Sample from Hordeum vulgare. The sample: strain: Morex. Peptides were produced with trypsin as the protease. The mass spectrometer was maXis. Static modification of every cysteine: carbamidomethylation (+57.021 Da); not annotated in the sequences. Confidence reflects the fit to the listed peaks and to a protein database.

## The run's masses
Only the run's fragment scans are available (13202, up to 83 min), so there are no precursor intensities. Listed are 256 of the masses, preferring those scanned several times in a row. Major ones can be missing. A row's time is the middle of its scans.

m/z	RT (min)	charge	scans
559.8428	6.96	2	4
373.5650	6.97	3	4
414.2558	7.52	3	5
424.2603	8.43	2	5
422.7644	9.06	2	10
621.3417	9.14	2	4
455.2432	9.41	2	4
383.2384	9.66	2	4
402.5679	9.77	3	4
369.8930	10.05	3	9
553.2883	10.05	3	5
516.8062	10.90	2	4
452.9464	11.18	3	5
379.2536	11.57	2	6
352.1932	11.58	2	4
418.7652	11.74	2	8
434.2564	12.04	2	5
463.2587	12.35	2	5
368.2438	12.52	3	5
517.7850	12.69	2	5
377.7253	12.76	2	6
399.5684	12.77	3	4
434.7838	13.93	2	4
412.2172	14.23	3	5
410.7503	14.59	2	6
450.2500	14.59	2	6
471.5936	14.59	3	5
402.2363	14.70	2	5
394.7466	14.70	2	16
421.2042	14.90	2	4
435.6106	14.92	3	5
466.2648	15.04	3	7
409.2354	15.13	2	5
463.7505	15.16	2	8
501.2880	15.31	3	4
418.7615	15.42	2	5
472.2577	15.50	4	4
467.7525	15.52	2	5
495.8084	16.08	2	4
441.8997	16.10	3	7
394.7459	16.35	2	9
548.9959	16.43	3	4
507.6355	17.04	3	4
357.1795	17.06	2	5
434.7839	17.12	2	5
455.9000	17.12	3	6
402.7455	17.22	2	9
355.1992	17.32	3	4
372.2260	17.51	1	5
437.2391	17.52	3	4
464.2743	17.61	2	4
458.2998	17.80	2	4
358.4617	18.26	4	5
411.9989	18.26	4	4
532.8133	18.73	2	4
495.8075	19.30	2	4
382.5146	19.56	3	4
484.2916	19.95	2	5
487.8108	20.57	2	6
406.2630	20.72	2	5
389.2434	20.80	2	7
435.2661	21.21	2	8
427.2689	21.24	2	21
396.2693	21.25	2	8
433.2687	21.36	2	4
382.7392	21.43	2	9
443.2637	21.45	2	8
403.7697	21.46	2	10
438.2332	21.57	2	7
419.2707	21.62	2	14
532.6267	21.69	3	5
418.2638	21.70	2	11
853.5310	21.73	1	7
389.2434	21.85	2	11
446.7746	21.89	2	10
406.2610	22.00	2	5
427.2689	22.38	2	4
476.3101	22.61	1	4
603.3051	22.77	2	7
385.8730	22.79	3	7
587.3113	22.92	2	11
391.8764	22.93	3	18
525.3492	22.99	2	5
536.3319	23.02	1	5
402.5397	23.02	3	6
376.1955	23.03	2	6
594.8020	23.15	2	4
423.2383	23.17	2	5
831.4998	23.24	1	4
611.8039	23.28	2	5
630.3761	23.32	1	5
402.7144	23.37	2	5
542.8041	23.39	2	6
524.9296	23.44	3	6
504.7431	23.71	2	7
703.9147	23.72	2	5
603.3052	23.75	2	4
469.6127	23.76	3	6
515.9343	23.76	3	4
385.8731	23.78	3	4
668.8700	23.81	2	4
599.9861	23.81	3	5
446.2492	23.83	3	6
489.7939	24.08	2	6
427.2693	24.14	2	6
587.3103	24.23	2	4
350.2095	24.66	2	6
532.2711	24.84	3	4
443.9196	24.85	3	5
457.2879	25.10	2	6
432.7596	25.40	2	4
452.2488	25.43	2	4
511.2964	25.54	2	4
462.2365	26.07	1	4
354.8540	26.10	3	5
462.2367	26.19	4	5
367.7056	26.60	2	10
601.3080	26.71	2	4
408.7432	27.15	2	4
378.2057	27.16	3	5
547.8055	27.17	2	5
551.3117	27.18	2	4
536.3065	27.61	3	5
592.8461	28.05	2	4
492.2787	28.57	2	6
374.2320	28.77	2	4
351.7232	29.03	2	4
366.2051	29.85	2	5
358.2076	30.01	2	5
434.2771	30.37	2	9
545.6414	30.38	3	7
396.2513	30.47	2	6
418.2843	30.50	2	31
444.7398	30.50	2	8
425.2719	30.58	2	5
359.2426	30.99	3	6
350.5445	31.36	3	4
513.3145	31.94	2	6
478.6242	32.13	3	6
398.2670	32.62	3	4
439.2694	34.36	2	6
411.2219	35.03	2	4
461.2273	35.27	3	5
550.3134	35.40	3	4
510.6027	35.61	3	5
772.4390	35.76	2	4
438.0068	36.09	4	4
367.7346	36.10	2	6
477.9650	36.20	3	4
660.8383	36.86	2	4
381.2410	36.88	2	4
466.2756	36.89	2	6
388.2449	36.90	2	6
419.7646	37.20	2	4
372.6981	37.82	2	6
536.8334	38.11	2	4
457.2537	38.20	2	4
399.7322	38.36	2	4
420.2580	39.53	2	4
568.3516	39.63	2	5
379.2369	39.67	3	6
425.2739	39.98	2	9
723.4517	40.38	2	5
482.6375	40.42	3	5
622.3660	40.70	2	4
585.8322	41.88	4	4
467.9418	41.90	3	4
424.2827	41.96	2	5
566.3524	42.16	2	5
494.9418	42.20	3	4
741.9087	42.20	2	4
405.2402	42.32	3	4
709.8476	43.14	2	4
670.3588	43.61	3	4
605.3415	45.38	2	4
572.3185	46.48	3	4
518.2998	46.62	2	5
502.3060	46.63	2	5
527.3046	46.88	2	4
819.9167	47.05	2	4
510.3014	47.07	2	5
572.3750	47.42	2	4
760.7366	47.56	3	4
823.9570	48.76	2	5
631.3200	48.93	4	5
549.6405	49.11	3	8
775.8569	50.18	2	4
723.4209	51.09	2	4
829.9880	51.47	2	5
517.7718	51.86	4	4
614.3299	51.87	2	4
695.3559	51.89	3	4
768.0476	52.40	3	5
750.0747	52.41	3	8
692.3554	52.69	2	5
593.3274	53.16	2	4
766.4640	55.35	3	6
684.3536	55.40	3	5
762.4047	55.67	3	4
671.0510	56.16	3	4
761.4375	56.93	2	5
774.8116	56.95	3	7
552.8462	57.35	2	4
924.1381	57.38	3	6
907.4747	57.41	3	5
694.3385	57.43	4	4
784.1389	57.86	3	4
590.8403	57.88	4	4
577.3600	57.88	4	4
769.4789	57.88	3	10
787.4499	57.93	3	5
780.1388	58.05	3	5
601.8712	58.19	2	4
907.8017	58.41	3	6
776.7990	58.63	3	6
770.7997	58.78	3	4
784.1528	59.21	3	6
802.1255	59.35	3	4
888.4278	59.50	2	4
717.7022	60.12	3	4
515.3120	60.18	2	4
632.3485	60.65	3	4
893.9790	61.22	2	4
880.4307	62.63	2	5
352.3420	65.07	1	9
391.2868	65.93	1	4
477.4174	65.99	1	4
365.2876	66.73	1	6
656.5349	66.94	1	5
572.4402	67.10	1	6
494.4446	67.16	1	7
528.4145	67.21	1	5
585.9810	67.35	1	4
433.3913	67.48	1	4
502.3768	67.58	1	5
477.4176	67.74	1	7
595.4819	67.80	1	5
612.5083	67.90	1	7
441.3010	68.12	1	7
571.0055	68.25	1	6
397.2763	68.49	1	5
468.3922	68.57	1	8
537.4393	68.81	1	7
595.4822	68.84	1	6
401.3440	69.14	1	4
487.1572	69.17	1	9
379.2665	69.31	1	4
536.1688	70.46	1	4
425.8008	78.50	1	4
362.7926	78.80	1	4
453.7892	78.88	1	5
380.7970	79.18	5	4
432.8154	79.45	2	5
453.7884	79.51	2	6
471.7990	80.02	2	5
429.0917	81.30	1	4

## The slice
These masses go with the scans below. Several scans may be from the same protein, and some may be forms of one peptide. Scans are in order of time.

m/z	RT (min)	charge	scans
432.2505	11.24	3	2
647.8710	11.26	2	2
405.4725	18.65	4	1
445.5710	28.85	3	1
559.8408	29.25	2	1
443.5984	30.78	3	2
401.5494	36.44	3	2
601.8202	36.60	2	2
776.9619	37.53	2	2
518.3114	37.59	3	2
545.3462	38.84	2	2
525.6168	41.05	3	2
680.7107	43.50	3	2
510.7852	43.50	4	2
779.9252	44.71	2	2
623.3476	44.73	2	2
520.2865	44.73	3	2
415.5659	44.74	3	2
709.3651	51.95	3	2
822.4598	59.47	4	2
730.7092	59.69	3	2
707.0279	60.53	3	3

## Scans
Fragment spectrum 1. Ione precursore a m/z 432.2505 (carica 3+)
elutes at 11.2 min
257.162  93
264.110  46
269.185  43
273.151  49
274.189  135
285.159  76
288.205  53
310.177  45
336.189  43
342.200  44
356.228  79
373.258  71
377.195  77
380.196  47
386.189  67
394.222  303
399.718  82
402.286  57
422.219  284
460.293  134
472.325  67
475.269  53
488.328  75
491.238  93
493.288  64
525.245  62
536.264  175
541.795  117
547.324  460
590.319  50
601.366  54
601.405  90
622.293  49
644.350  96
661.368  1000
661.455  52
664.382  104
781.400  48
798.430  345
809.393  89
Top hit: LVGGGLHNSSVVR (prob. 99%)
What each peak is: y2-NH3 = 257.162 | y2 = 274.189 | int(GGGL) = 285.159 | y3-NH3 = 356.228 | y3 = 373.258 | y7(2+) = 399.718 | int(GLHN) = 422.219 | y4 = 460.293 | y11(2+) = 541.795 | y5 = 547.324 | y6 = 661.368 | y7-NH3 = 781.400 | y7 = 798.430

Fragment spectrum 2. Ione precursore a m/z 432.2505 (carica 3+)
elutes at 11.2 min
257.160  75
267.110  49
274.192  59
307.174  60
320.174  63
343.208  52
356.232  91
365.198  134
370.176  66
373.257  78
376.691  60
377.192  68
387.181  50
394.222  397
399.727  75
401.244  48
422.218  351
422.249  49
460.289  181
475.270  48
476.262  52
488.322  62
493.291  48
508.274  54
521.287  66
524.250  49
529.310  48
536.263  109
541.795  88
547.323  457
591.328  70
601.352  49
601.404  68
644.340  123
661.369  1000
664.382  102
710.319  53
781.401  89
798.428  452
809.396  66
The same precursor as scan 1 and at about the same time. The peaks in common include that scan's y2, y3, y4, y5, y6, y7 and y11(2+).
Top hit: LVGGGLHNSSVVR (prob. 99%)
What each peak is: y2-NH3 = 257.160 | y2 = 274.192 | y3-NH3 = 356.232 | int(LHN) = 365.198 | y3 = 373.257 | int(GLHN) = 422.218 | y4 = 460.289 | y9-NH3(2+) = 476.262 | y5-H2O = 529.310 | y11(2+) = 541.795 | y5 = 547.323 | y12(2+) = 591.328 | y6-NH3 = 644.340 | y6 = 661.369 | y7-NH3 = 781.401 | y7 = 798.428

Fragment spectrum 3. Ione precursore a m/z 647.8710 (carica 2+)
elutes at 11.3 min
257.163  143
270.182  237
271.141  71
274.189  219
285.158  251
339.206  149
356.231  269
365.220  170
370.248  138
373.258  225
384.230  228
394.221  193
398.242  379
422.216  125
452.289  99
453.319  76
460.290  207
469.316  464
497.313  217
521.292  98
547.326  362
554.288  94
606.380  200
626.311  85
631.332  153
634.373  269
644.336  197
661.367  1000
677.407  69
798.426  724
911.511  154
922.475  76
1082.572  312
Same neutral mass as scan 1, at another charge and at about the same time. The peaks in common include that scan's y2, y3, y4, y5, y6 and y7.
Top hit: LVGGGLHNSSVVR (prob. 99%)
What each peak is: y2-NH3 = 257.163 | b3 = 270.182 | int(VGGG) = 271.141 | y2 = 274.189 | int(GGGL) = 285.158 | y3-NH3 = 356.231 | y3 = 373.258 | b5 = 384.230 | int(GLHN) = 422.216 | y4 = 460.290 | a6 = 469.316 | b6 = 497.313 | y5 = 547.326 | a7 = 606.380 | b7 = 634.373 | y6-NH3 = 644.336 | y6 = 661.367 | y7 = 798.426 | y8 = 911.511 | b10 = 922.475 | y11 = 1082.572

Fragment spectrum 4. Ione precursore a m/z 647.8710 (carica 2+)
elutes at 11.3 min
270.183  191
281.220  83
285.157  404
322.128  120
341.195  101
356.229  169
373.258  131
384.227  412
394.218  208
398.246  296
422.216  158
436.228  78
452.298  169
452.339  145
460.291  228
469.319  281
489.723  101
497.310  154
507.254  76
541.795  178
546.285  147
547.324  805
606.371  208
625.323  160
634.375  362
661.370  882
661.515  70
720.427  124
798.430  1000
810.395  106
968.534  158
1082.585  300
Same precursor as scan 3 and at about the same time. The peaks in common include that scan's b6, b7, y3, y4, y5, y6, y7 and y11.
Top hit: LVGGGLHNSSVVR (prob. 99%)
What each peak is: b3 = 270.183 | int(GGGL) = 285.157 | y3-NH3 = 356.229 | y3 = 373.258 | b5 = 384.227 | int(GLHN) = 422.216 | y4 = 460.291 | a6 = 469.319 | b6 = 497.310 | y11(2+) = 541.795 | y5 = 547.324 | b7 = 634.375 | y6 = 661.370 | y7 = 798.430 | y9 = 968.534 | y11 = 1082.585

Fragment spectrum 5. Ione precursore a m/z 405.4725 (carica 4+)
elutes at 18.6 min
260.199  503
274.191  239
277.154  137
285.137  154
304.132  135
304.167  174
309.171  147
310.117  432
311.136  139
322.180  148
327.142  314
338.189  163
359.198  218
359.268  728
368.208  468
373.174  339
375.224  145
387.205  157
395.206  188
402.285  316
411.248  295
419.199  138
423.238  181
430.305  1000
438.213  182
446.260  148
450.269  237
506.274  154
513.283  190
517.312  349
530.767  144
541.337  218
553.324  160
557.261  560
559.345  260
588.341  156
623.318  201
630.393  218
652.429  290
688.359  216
Top hit: DGHKHLSGLDEAVLK (prob. 99%)
What each peak is: y2 = 260.199 | b3 = 310.117 | y3 = 359.268 | int(SGLD) = 373.174 | int(HLSG) = 395.206 | y4 = 430.305 | b4 = 438.213 | b10(2+) = 530.767 | y5-H2O = 541.337 | b5-H2O = 557.261 | y5 = 559.345 | b6 = 688.359

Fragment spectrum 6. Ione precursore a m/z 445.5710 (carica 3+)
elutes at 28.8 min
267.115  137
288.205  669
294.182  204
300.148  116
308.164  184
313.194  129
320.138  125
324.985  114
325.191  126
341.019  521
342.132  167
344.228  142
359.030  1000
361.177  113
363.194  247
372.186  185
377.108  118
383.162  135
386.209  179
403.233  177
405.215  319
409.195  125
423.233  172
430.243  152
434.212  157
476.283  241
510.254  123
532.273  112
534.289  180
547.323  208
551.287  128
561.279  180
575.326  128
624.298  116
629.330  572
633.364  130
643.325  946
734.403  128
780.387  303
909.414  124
Top hit: LGIAAEHGYFTR (prob. 90%)
What each peak is: y3 = 423.233 | y5 = 643.325 | y6 = 780.387 | y7 = 909.414

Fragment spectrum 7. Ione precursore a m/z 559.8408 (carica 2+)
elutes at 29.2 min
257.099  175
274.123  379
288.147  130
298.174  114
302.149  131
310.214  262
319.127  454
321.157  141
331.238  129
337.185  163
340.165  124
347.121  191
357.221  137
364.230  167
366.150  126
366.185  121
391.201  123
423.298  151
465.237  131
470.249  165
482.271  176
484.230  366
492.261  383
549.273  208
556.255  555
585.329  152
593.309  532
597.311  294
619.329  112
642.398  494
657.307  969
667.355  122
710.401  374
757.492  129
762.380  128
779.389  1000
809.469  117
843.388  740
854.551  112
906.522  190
Top hit: LVPVLLHGDR (prob. 99%)
What each peak is: b3 = 310.214 | y4 = 484.230 | y5 = 597.311 | y6 = 710.401 | y7 = 809.469 | y8 = 906.522

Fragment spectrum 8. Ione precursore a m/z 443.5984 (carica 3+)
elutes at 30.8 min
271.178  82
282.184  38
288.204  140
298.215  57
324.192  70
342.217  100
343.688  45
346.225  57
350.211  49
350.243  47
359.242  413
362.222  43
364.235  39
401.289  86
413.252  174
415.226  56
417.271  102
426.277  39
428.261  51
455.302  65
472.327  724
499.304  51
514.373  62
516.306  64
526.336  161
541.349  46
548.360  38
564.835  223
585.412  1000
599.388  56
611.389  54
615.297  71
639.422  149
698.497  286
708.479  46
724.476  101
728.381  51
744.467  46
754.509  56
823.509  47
Top hit: VTPMRTEIIIR (prob. 90%)
What each peak is: y2-NH3 = 271.178 | y2 = 288.204 | b6(2+) = 343.688 | y3 = 401.289 | y4 = 514.373 | y8(2+) = 516.306 | y9(2+) = 564.835 | y6 = 744.467

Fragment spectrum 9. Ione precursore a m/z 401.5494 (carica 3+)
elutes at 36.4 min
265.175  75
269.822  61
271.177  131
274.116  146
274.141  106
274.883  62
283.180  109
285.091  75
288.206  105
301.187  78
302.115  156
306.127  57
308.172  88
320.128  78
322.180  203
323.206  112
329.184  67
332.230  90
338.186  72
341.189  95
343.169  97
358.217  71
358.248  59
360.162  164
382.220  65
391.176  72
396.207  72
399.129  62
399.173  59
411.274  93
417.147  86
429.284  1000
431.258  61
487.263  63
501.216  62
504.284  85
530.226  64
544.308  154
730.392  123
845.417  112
Top hit: IMLDWDPKGK (prob. 99%)
What each peak is: int(PKG) = 283.180 | y3 = 332.230 | b3 = 358.217 | int(MLD) = 360.162 | y4-H2O = 411.274 | y4 = 429.284 | int(LDWD) = 530.226 | y5 = 544.308 | y6 = 730.392 | y7 = 845.417

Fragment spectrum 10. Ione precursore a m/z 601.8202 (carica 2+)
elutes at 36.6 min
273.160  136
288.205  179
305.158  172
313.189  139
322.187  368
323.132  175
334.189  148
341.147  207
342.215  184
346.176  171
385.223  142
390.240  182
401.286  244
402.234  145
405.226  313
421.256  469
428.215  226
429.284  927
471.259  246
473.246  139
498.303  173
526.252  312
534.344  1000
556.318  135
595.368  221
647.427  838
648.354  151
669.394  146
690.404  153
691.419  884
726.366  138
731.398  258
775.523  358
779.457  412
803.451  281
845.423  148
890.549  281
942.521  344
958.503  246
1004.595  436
Top hit: IMLDWDPKGK (prob. 90%)
What each peak is: y4 = 429.284 | b4 = 473.246 | y7 = 845.423 | y8 = 958.503

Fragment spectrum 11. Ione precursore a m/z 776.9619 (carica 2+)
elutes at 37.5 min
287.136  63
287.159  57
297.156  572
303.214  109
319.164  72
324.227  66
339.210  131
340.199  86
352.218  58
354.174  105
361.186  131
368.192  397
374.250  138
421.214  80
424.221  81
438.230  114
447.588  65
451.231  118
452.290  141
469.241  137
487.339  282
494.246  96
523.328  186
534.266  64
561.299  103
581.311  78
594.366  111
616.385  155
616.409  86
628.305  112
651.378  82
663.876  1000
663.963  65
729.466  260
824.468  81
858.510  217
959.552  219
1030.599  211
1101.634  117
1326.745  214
Top hit: IIPGAAATEIELAKR (prob. 99%)
What each peak is: int(PGAA) = 297.156 | y2 = 303.214 | b3 = 324.227 | y3 = 374.250 | b5 = 452.290 | int(PGAAAT) = 469.241 | y4 = 487.339 | b6 = 523.328 | b7 = 594.366 | y5 = 616.385 | y13(2+) = 663.876 | y6 = 729.466 | y7 = 858.510 | y8 = 959.552 | y9 = 1030.599 | y10 = 1101.634 | y13 = 1326.745

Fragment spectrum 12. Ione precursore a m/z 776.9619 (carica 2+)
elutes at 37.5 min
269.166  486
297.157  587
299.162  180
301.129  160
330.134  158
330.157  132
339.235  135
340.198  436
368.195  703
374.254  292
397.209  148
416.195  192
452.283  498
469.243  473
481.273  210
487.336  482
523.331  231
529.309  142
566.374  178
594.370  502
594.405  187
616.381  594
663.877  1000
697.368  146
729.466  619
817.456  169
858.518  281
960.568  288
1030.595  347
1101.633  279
The same precursor as scan 11 and at about the same time. Shared peaks include that scan's y3, y4, y5, y6, y7, y9, y10 and y13(2+).
Top hit: IIPGAAATEIELAKR (prob. 99%)
What each peak is: int(PGAA) = 297.157 | int(PGAAA) = 368.195 | y3 = 374.254 | int(PGAAAT) = 469.243 | y4 = 487.336 | b6 = 523.331 | b7 = 594.370 | y5 = 616.381 | y13(2+) = 663.877 | y6 = 729.466 | y7 = 858.518 | y9 = 1030.595 | y10 = 1101.633

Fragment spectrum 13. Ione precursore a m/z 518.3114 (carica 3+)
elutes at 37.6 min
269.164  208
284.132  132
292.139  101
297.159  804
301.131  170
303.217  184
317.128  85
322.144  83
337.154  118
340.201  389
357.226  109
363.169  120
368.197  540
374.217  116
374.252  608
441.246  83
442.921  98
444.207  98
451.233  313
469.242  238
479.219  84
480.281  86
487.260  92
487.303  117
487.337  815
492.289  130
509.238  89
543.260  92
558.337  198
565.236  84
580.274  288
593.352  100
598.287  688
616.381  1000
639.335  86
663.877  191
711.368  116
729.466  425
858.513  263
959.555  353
Same neutral mass as scan 11, in a different charge state and at about the same time. Recurring here: that scan's y2, y3, y4, y5, y6, y7, y8 and y13(2+).
Top hit: IIPGAAATEIELAKR (prob. 99%)
What each peak is: int(PGAA) = 297.159 | y2 = 303.217 | y3-NH3 = 357.226 | int(PGAAA) = 368.197 | y3 = 374.252 | y13(3+) = 442.921 | int(PGAAAT) = 469.242 | y8(2+) = 480.281 | y4 = 487.337 | y5 = 616.381 | y13(2+) = 663.877 | y6 = 729.466 | y7 = 858.513 | y8 = 959.555

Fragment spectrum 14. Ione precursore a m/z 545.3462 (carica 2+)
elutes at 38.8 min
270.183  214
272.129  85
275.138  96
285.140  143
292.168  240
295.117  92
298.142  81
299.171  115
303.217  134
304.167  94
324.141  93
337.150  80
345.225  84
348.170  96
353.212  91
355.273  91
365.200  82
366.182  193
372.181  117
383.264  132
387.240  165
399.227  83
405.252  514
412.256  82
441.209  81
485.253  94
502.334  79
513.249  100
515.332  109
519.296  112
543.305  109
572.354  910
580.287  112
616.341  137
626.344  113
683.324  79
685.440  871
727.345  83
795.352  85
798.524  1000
Top hit: YKLLGGLAVR (prob. 99%)
What each peak is: b2-NH3 = 275.138 | b2 = 292.168 | int(GGLA) = 299.171 | y3 = 345.225 | int(KLL) = 355.273 | b3-H2O = 387.240 | b3 = 405.252 | y5 = 515.332 | y6 = 572.354 | y7 = 685.440 | y8 = 798.524

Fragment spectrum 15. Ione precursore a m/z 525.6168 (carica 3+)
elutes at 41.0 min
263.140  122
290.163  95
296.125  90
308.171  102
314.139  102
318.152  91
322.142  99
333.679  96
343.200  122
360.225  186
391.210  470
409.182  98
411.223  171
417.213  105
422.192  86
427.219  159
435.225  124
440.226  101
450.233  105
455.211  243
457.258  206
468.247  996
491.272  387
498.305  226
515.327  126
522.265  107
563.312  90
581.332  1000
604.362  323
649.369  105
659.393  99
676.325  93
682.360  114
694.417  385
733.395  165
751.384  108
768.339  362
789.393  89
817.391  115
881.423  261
Top hit: M[Oxidation]GLHPSEIIIGYTK (prob. 99%)
What each peak is: int(PSE-H2O) = 296.125 | int(GLH) = 308.171 | int(PSE) = 314.139 | b3 = 318.152 | int(GYT) = 322.142 | b4-CH4SO = 391.210 | y3 = 411.223 | int(PSEI) = 427.219 | int(IGYT) = 435.225 | y4-H2O = 450.233 | b4 = 455.211 | y4 = 468.247 | y5 = 581.332 | y6 = 694.417 | b7 = 768.339 | b8 = 881.423

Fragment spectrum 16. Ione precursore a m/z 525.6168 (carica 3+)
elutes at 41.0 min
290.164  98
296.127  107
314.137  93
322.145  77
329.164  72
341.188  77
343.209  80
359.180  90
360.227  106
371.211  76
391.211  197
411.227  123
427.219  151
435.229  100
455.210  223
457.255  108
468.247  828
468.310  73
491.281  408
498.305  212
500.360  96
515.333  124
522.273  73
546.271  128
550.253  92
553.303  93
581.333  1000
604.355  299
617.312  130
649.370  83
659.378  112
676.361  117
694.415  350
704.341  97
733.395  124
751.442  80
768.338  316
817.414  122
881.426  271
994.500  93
Same precursor as scan 15 and at about the same time. The peaks in common include that scan's b4, b7, b8, y3, y4, y5 and y6.
Top hit: M[Oxidation]GLHPSEIIIGYTK (prob. 90%)
What each peak is: int(PSE-H2O) = 296.127 | int(PSE) = 314.137 | b4-CH4SO = 391.211 | y3 = 411.227 | int(PSEI) = 427.219 | int(IGYT) = 435.229 | b4 = 455.210 | y4 = 468.247 | y5 = 581.333 | y6 = 694.415 | b7-CH4SO = 704.341 | b7 = 768.338 | b8 = 881.426 | b9 = 994.500

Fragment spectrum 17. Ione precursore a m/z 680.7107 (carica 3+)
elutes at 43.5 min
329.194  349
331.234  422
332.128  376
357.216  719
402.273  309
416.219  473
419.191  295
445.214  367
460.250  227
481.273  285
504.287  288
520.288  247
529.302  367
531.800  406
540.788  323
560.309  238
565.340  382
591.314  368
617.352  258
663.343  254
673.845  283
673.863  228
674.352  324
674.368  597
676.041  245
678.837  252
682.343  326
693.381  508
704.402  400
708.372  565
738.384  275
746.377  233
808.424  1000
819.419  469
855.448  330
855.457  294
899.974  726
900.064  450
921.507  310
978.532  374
Top hit: LKDFSLKETGLDQYAIAK (prob. 99%)
What each peak is: y3 = 331.234 | b3 = 357.216 | y4 = 402.273 | int(KETG) = 416.219 | b8(2+) = 481.273 | b4 = 504.287 | b9(2+) = 531.800 | b10(2+) = 560.309 | y5 = 565.340 | b5 = 591.314 | b12(2+) = 674.368 | y6 = 693.381 | b6 = 704.402 | b13(2+) = 738.384 | y7 = 808.424 | b15(2+) = 855.448 | y16(2+) = 899.974 | y8 = 921.507 | y9 = 978.532

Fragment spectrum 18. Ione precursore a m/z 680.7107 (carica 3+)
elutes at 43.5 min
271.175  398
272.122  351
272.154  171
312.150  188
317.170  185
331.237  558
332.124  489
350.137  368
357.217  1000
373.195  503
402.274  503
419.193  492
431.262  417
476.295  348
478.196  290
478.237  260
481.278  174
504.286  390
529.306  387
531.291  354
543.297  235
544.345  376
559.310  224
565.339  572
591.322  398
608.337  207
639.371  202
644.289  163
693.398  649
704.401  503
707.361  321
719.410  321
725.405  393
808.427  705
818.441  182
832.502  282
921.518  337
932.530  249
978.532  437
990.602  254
The same precursor as scan 17 and at about the same time. The peaks in common include that scan's b8(2+), y3, y4, y5, y6, y7, y8 and y9.
Top hit: LKDFSLKETGLDQYAIAK (prob. 99%)
What each peak is: y3 = 331.237 | int(DFS) = 350.137 | b3 = 357.217 | y4 = 402.274 | int(DQYA) = 478.196 | int(KDFS) = 478.237 | b8(2+) = 481.278 | b4 = 504.286 | y10-H2O(2+) = 531.291 | y5 = 565.339 | b5 = 591.322 | b11-NH3(2+) = 608.337 | y6 = 693.398 | b6 = 704.401 | y13(2+) = 725.405 | y7 = 808.427 | b7 = 832.502 | y8 = 921.518 | y9 = 978.532

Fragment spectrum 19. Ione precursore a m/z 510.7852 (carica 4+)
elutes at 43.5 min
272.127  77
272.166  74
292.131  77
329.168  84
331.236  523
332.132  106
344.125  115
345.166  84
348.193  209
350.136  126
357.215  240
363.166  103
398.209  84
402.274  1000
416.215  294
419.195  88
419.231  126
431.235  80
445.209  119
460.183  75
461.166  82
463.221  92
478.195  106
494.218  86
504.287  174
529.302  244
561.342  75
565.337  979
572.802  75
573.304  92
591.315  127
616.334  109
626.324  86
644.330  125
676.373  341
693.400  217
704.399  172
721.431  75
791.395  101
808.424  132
The same neutral mass as scan 17, in a different charge state and at about the same time. Recurring here: that scan's b3, b4, b5, b6, y3, y4, y5 and y7.
Top hit: LKDFSLKETGLDQYAIAK (prob. 99%)
What each peak is: int(QY) = 292.131 | y3 = 331.236 | int(FSL) = 348.193 | int(DFS) = 350.136 | b3 = 357.215 | int(QYA) = 363.166 | y4 = 402.274 | int(KETG) = 416.215 | int(YAIA) = 419.231 | int(DFSL) = 463.221 | int(DQYA) = 478.195 | b4 = 504.287 | y5 = 565.337 | b5-H2O = 573.304 | b5 = 591.315 | y6-NH3 = 676.373 | y6 = 693.400 | b6 = 704.399 | y7-NH3 = 791.395 | y7 = 808.424

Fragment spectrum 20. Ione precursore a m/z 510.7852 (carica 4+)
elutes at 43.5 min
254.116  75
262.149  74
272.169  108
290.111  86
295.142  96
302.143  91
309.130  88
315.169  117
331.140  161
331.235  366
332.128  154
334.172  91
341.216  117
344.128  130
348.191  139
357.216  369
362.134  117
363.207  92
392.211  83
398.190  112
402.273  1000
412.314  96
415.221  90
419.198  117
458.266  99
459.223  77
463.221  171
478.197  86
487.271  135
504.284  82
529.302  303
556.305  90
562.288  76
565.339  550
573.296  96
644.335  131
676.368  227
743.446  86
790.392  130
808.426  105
The same precursor as scan 19 and at about the same time. Recurring here: that scan's b3, b4, y3, y4, y5 and y7.
Top hit: LKDFSLKETGLDQYAIAK (prob. 90%)
What each peak is: y3 = 331.235 | int(FSL) = 348.191 | b3 = 357.216 | y4 = 402.273 | int(SLKE) = 458.266 | int(DFSL) = 463.221 | int(DQYA) = 478.197 | b4 = 504.284 | y5 = 565.339 | y6-NH3 = 676.368 | y7 = 808.426

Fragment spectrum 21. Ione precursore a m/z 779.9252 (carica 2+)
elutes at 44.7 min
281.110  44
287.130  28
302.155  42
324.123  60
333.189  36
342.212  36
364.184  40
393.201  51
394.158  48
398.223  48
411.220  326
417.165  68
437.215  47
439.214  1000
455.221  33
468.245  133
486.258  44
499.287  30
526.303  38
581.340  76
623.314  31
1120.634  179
Against scan 15, the neutral mass is about 15.99 Da lighter. Shared peaks include that scan's y3, y4 and y5. Shifted by that mass: scan 15's b3 to 302.155, b4 to 439.214.
Top hit: MGLHPSEIIIGYTK (prob. 90%)
What each peak is: b3 = 302.155 | y3 = 411.220 | b4 = 439.214 | y4 = 468.245 | y5 = 581.340 | y10 = 1120.634

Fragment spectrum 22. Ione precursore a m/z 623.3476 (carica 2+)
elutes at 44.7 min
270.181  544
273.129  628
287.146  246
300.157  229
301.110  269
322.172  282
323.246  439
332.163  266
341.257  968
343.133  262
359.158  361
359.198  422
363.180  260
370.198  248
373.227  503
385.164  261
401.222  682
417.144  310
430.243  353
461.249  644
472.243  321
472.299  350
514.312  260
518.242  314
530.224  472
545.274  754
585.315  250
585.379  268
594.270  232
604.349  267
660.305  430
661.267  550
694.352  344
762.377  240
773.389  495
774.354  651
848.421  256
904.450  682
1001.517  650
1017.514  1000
Top hit: VKIMLDWDPK with an M+1 precursor (prob. 99%)
What each peak is: b3-H2O = 323.246 | b3 = 341.257 | y3 = 359.198 | int(KIM) = 373.227 | int(DWD) = 417.144 | b4 = 472.299 | y4 = 545.274 | b5 = 585.379 | y5 = 660.305 | y6 = 773.389 | b8 = 1001.517 | y8 = 1017.514

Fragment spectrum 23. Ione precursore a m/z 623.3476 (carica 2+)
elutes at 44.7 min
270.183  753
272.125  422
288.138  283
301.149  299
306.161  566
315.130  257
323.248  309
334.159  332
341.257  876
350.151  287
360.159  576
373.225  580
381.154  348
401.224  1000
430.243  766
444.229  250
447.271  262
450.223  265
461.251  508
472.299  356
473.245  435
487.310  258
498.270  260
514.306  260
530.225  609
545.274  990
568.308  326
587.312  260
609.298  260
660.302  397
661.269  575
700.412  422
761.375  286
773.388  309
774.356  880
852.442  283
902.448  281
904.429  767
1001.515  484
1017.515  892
Top hit: VKIMLDWDPK with an M+1 precursor (prob. 99%)
What each peak is: b3-H2O = 323.248 | b3 = 341.257 | int(MLD) = 360.159 | b4 = 472.299 | int(IMLD) = 473.245 | int(LDWD) = 530.225 | y4 = 545.274 | y5 = 660.302 | b6 = 700.412 | y6 = 773.388 | y7 = 904.429 | b8 = 1001.515 | y8 = 1017.515

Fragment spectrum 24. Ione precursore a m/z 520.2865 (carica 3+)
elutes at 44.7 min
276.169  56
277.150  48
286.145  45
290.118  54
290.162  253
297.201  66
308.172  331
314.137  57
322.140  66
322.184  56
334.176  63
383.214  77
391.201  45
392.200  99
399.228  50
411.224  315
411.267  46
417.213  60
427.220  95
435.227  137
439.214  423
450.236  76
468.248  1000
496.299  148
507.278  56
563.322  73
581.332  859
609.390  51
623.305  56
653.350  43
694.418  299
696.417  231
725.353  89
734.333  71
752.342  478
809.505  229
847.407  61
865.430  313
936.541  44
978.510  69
Same neutral mass as scan 21, at another charge and at about the same time. Shared peaks include that scan's b4, y3, y4 and y5.
Top hit: MGLHPSEIIIGYTK (prob. 99%)
What each peak is: int(GLH) = 308.172 | int(PSE) = 314.137 | int(GYT) = 322.140 | int(IGY) = 334.176 | y3 = 411.224 | int(PSEI) = 427.220 | int(IGYT) = 435.227 | b4 = 439.214 | y4-H2O = 450.236 | y4 = 468.248 | y5-H2O = 563.322 | y5 = 581.332 | b6 = 623.305 | y6 = 694.418 | b7-H2O = 734.333 | b7 = 752.342 | b8-H2O = 847.407 | b8 = 865.430 | y8 = 936.541 | b9 = 978.510

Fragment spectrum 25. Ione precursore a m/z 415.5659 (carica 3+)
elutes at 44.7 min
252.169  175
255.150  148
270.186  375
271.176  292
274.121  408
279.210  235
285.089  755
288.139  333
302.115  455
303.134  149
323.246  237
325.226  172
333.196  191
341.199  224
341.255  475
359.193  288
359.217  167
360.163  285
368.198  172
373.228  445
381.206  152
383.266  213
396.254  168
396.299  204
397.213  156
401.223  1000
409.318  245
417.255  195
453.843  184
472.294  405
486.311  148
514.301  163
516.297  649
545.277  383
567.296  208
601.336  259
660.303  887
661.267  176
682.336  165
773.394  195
Top hit: VKIMLDWDPK (prob. 99%)
What each peak is: b3-H2O = 323.246 | b3 = 341.255 | y3 = 359.193 | int(MLD) = 360.163 | int(KIM) = 373.228 | b4 = 472.294 | int(KIML) = 486.311 | y4 = 545.277 | y5 = 660.303 | y6 = 773.394

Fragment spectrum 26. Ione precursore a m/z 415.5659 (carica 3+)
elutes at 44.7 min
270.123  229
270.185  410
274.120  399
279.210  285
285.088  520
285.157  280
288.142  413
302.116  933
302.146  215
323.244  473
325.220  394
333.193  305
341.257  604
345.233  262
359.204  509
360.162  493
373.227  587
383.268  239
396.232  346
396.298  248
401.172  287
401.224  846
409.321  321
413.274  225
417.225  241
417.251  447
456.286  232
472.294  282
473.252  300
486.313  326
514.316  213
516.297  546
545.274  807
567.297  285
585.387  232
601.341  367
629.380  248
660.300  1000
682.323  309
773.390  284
Same precursor as scan 25 and at about the same time. The peaks in common include scan 25's b3, b4, y4, y5 and y6.
Top hit: VKIMLDWDPK (prob. 90%)
What each peak is: y7(3+) = 302.146 | b3-H2O = 323.244 | b3 = 341.257 | int(MLD) = 360.162 | int(KIM) = 373.227 | b4 = 472.294 | int(KIML) = 486.313 | y4 = 545.274 | b5 = 585.387 | y5 = 660.300 | y6 = 773.390

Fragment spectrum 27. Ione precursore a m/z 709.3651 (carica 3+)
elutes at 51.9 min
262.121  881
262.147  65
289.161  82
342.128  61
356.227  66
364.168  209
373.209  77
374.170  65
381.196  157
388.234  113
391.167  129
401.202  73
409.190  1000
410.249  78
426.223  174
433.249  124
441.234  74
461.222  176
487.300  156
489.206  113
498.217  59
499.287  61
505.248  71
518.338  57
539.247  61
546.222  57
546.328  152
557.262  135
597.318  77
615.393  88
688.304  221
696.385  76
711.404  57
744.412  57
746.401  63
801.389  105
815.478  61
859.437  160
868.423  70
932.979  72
Top hit: FNFPEN[Deamidated]GVELYAEKVVNR (prob. 80%)
What each peak is: b2 = 262.121 | y2 = 289.161 | int(FPE) = 374.170 | a3 = 381.196 | y3 = 388.234 | b3 = 409.190 | y4 = 487.300 | b4-NH3 = 489.206 | y5 = 615.393 | y13(2+) = 746.401 | y7 = 815.478 | y15(2+) = 859.437 | y16(2+) = 932.979

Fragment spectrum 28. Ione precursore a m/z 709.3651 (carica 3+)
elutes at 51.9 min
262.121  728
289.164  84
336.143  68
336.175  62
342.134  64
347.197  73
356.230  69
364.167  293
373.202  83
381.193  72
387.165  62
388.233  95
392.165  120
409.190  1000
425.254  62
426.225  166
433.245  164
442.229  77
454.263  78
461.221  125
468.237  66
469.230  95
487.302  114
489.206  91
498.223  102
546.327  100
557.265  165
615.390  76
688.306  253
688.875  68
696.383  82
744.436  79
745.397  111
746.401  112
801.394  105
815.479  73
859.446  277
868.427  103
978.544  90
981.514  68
Top hit: FNFPEN[Deamidated]GVELYAEKVVNR (prob. 95%)
What each peak is: b2 = 262.121 | y2 = 289.164 | int(PEN[Deamidated]) = 342.134 | a3 = 381.193 | y3 = 388.233 | b3-NH3 = 392.165 | b3 = 409.190 | y4 = 487.302 | int(PEN[Deamidated]GV) = 498.223 | y6 = 744.436 | y13(2+) = 746.401 | y7 = 815.479 | y15(2+) = 859.446 | y8 = 978.544

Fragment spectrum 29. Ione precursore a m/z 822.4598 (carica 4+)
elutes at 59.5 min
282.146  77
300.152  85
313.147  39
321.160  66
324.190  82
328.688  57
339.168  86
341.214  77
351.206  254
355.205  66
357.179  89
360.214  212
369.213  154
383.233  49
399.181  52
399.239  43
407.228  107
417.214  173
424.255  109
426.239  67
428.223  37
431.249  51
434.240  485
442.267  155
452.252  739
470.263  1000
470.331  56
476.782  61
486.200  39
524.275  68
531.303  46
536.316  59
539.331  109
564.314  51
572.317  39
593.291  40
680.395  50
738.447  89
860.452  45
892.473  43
Top hit: LGPTTPLPDLVTIHPPKEEDELRPPALIEV (prob. 60%)
What each peak is: b4-H2O = 351.206 | int(GPTT) = 357.179 | y3 = 360.214 | b4 = 369.213 | int(ELR) = 399.239 | a5 = 442.267 | b5-H2O = 452.252 | b5 = 470.263 | b7 = 680.395 | y7 = 738.447 | b9 = 892.473

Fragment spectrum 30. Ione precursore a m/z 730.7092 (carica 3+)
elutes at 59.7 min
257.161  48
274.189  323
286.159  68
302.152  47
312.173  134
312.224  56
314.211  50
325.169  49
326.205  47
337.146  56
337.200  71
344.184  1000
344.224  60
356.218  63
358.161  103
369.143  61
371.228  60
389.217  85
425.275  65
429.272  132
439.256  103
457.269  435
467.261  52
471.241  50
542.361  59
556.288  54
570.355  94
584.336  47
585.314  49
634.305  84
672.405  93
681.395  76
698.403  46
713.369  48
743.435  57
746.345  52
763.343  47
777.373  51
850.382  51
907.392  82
Top hit: TLEILEDLVEKGSENMDVR (prob. 99%)
What each peak is: y2-NH3 = 257.161 | y2 = 274.189 | b3 = 344.184 | int(LEI) = 356.218 | int(LED) = 358.161 | y3 = 389.217 | a4 = 429.272 | b4-H2O = 439.256 | b4 = 457.269 | a5 = 542.361 | b5 = 570.355 | y5 = 634.305 | b6-H2O = 681.395 | y6 = 763.343 | y7 = 850.382 | y8 = 907.392

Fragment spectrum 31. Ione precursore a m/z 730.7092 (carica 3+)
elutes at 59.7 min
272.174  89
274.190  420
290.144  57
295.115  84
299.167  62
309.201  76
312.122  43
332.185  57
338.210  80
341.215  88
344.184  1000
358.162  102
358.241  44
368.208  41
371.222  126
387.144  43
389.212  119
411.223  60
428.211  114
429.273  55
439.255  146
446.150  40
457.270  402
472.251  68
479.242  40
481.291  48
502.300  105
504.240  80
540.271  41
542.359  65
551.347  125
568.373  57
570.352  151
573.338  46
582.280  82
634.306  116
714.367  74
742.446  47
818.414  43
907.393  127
The same precursor as scan 30 and at about the same time. Recurring here: that scan's b3, b4, b5, y2, y3, y5 and y8.
Top hit: TLEILEDLVEKGSENMDVR (prob. 90%)
What each peak is: y2 = 274.190 | b3 = 344.184 | int(LED) = 358.162 | y3 = 389.212 | a4 = 429.273 | b4-H2O = 439.255 | b4 = 457.270 | a5 = 542.359 | b5 = 570.352 | y5 = 634.306 | y8 = 907.393

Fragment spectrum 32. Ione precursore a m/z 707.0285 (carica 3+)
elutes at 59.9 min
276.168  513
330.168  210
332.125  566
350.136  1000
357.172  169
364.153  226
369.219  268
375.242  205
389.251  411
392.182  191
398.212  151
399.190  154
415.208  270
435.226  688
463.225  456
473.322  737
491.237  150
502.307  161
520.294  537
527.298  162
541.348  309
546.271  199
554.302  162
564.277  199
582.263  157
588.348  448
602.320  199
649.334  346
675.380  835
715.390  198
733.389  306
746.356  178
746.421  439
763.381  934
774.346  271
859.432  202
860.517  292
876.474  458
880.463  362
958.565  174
Top hit: KFVSDGVFYAELNEMLTR (prob. 99%)
What each peak is: b2 = 276.168 | int(YAE) = 364.153 | b3 = 375.242 | y3 = 389.251 | y4 = 520.294 | y5 = 649.334 | b7-H2O = 715.390 | b7 = 733.389 | y6-NH3 = 746.356 | y6 = 763.381 | y7-NH3 = 859.432 | y7 = 876.474 | b8 = 880.463

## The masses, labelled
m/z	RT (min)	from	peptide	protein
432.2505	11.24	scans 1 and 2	LVGGGLHNSSVVR	CCT-theta (F2DUH3)
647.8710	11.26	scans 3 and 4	LVGGGLHNSSVVR	CCT-theta (F2DUH3)
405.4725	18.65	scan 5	DGHKHLSGLDEAVLK	CCT-theta (F2DUH3)
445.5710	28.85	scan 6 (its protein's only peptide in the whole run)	LGIAAEHGYFTR	Trehalose 6-phosphate phosphatase (A0A8I6YG31) (rests on one peptide)
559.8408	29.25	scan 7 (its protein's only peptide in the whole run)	LVPVLLHGDR	glutathione transferase (F2DF40) (rests on one peptide)
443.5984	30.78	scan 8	VTPMRTEIIIR	30S ribosomal protein S3, chloroplastic (F2CQY1)
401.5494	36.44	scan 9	IMLDWDPKGK	30S ribosomal protein S3, chloroplastic (F2CQY1)
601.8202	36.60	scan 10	IMLDWDPKGK	30S ribosomal protein S3, chloroplastic (F2CQY1)
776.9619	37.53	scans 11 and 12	IIPGAAATEIELAKR	CCT-theta (F2DUH3)
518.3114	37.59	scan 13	IIPGAAATEIELAKR	CCT-theta (F2DUH3)
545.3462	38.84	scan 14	YKLLGGLAVR	30S ribosomal protein S3, chloroplastic (F2CQY1)
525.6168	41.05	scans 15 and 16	M[Oxidation]GLHPSEIIIGYTK	CCT-theta (F2DUH3)
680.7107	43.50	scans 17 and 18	LKDFSLKETGLDQYAIAK	CCT-theta (F2DUH3)
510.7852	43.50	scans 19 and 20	LKDFSLKETGLDQYAIAK	CCT-theta (F2DUH3)
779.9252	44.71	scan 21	MGLHPSEIIIGYTK	CCT-theta (F2DUH3)
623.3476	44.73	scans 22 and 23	VKIMLDWDPK with an M+1 precursor	30S ribosomal protein S3, chloroplastic (F2CQY1)
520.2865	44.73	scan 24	MGLHPSEIIIGYTK	CCT-theta (F2DUH3)
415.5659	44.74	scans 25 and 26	VKIMLDWDPK	30S ribosomal protein S3, chloroplastic (F2CQY1)
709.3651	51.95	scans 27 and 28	FNFPEN[Deamidated]GVELYAEKVVNR	30S ribosomal protein S3, chloroplastic (F2CQY1)
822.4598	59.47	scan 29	LGPTTPLPDLVTIHPPKEEDELRPPALIEV (uncertain)	30S ribosomal protein S3, chloroplastic (F2CQY1), if the peptide is right
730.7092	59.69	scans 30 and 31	TLEILEDLVEKGSENMDVR	CCT-theta (F2DUH3)
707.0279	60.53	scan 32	KFVSDGVFYAELNEMLTR	30S ribosomal protein S3, chloroplastic (F2CQY1)

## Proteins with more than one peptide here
- Scans 1, 2, 3, 4, 5, 11, 12, 13, 15, 16, 17, 18, 19, 20, 21, 24, 30 and 31: 6 peptides of CCT-theta (F2DUH3). These scans cover residues 37-51, 141-154, 159-177, 230-242 and 431-463 of its 565 residues.
- Scans 8, 9, 10, 14, 22, 23, 25, 26, 28 and 32: 6 peptides of 30S ribosomal protein S3, chloroplastic (F2CQY1). These scans cover residues 10-27, 41-51, 77-94, 107-116 and 186-197 of its 227 residues. Scans 27 and 29 may belong here too.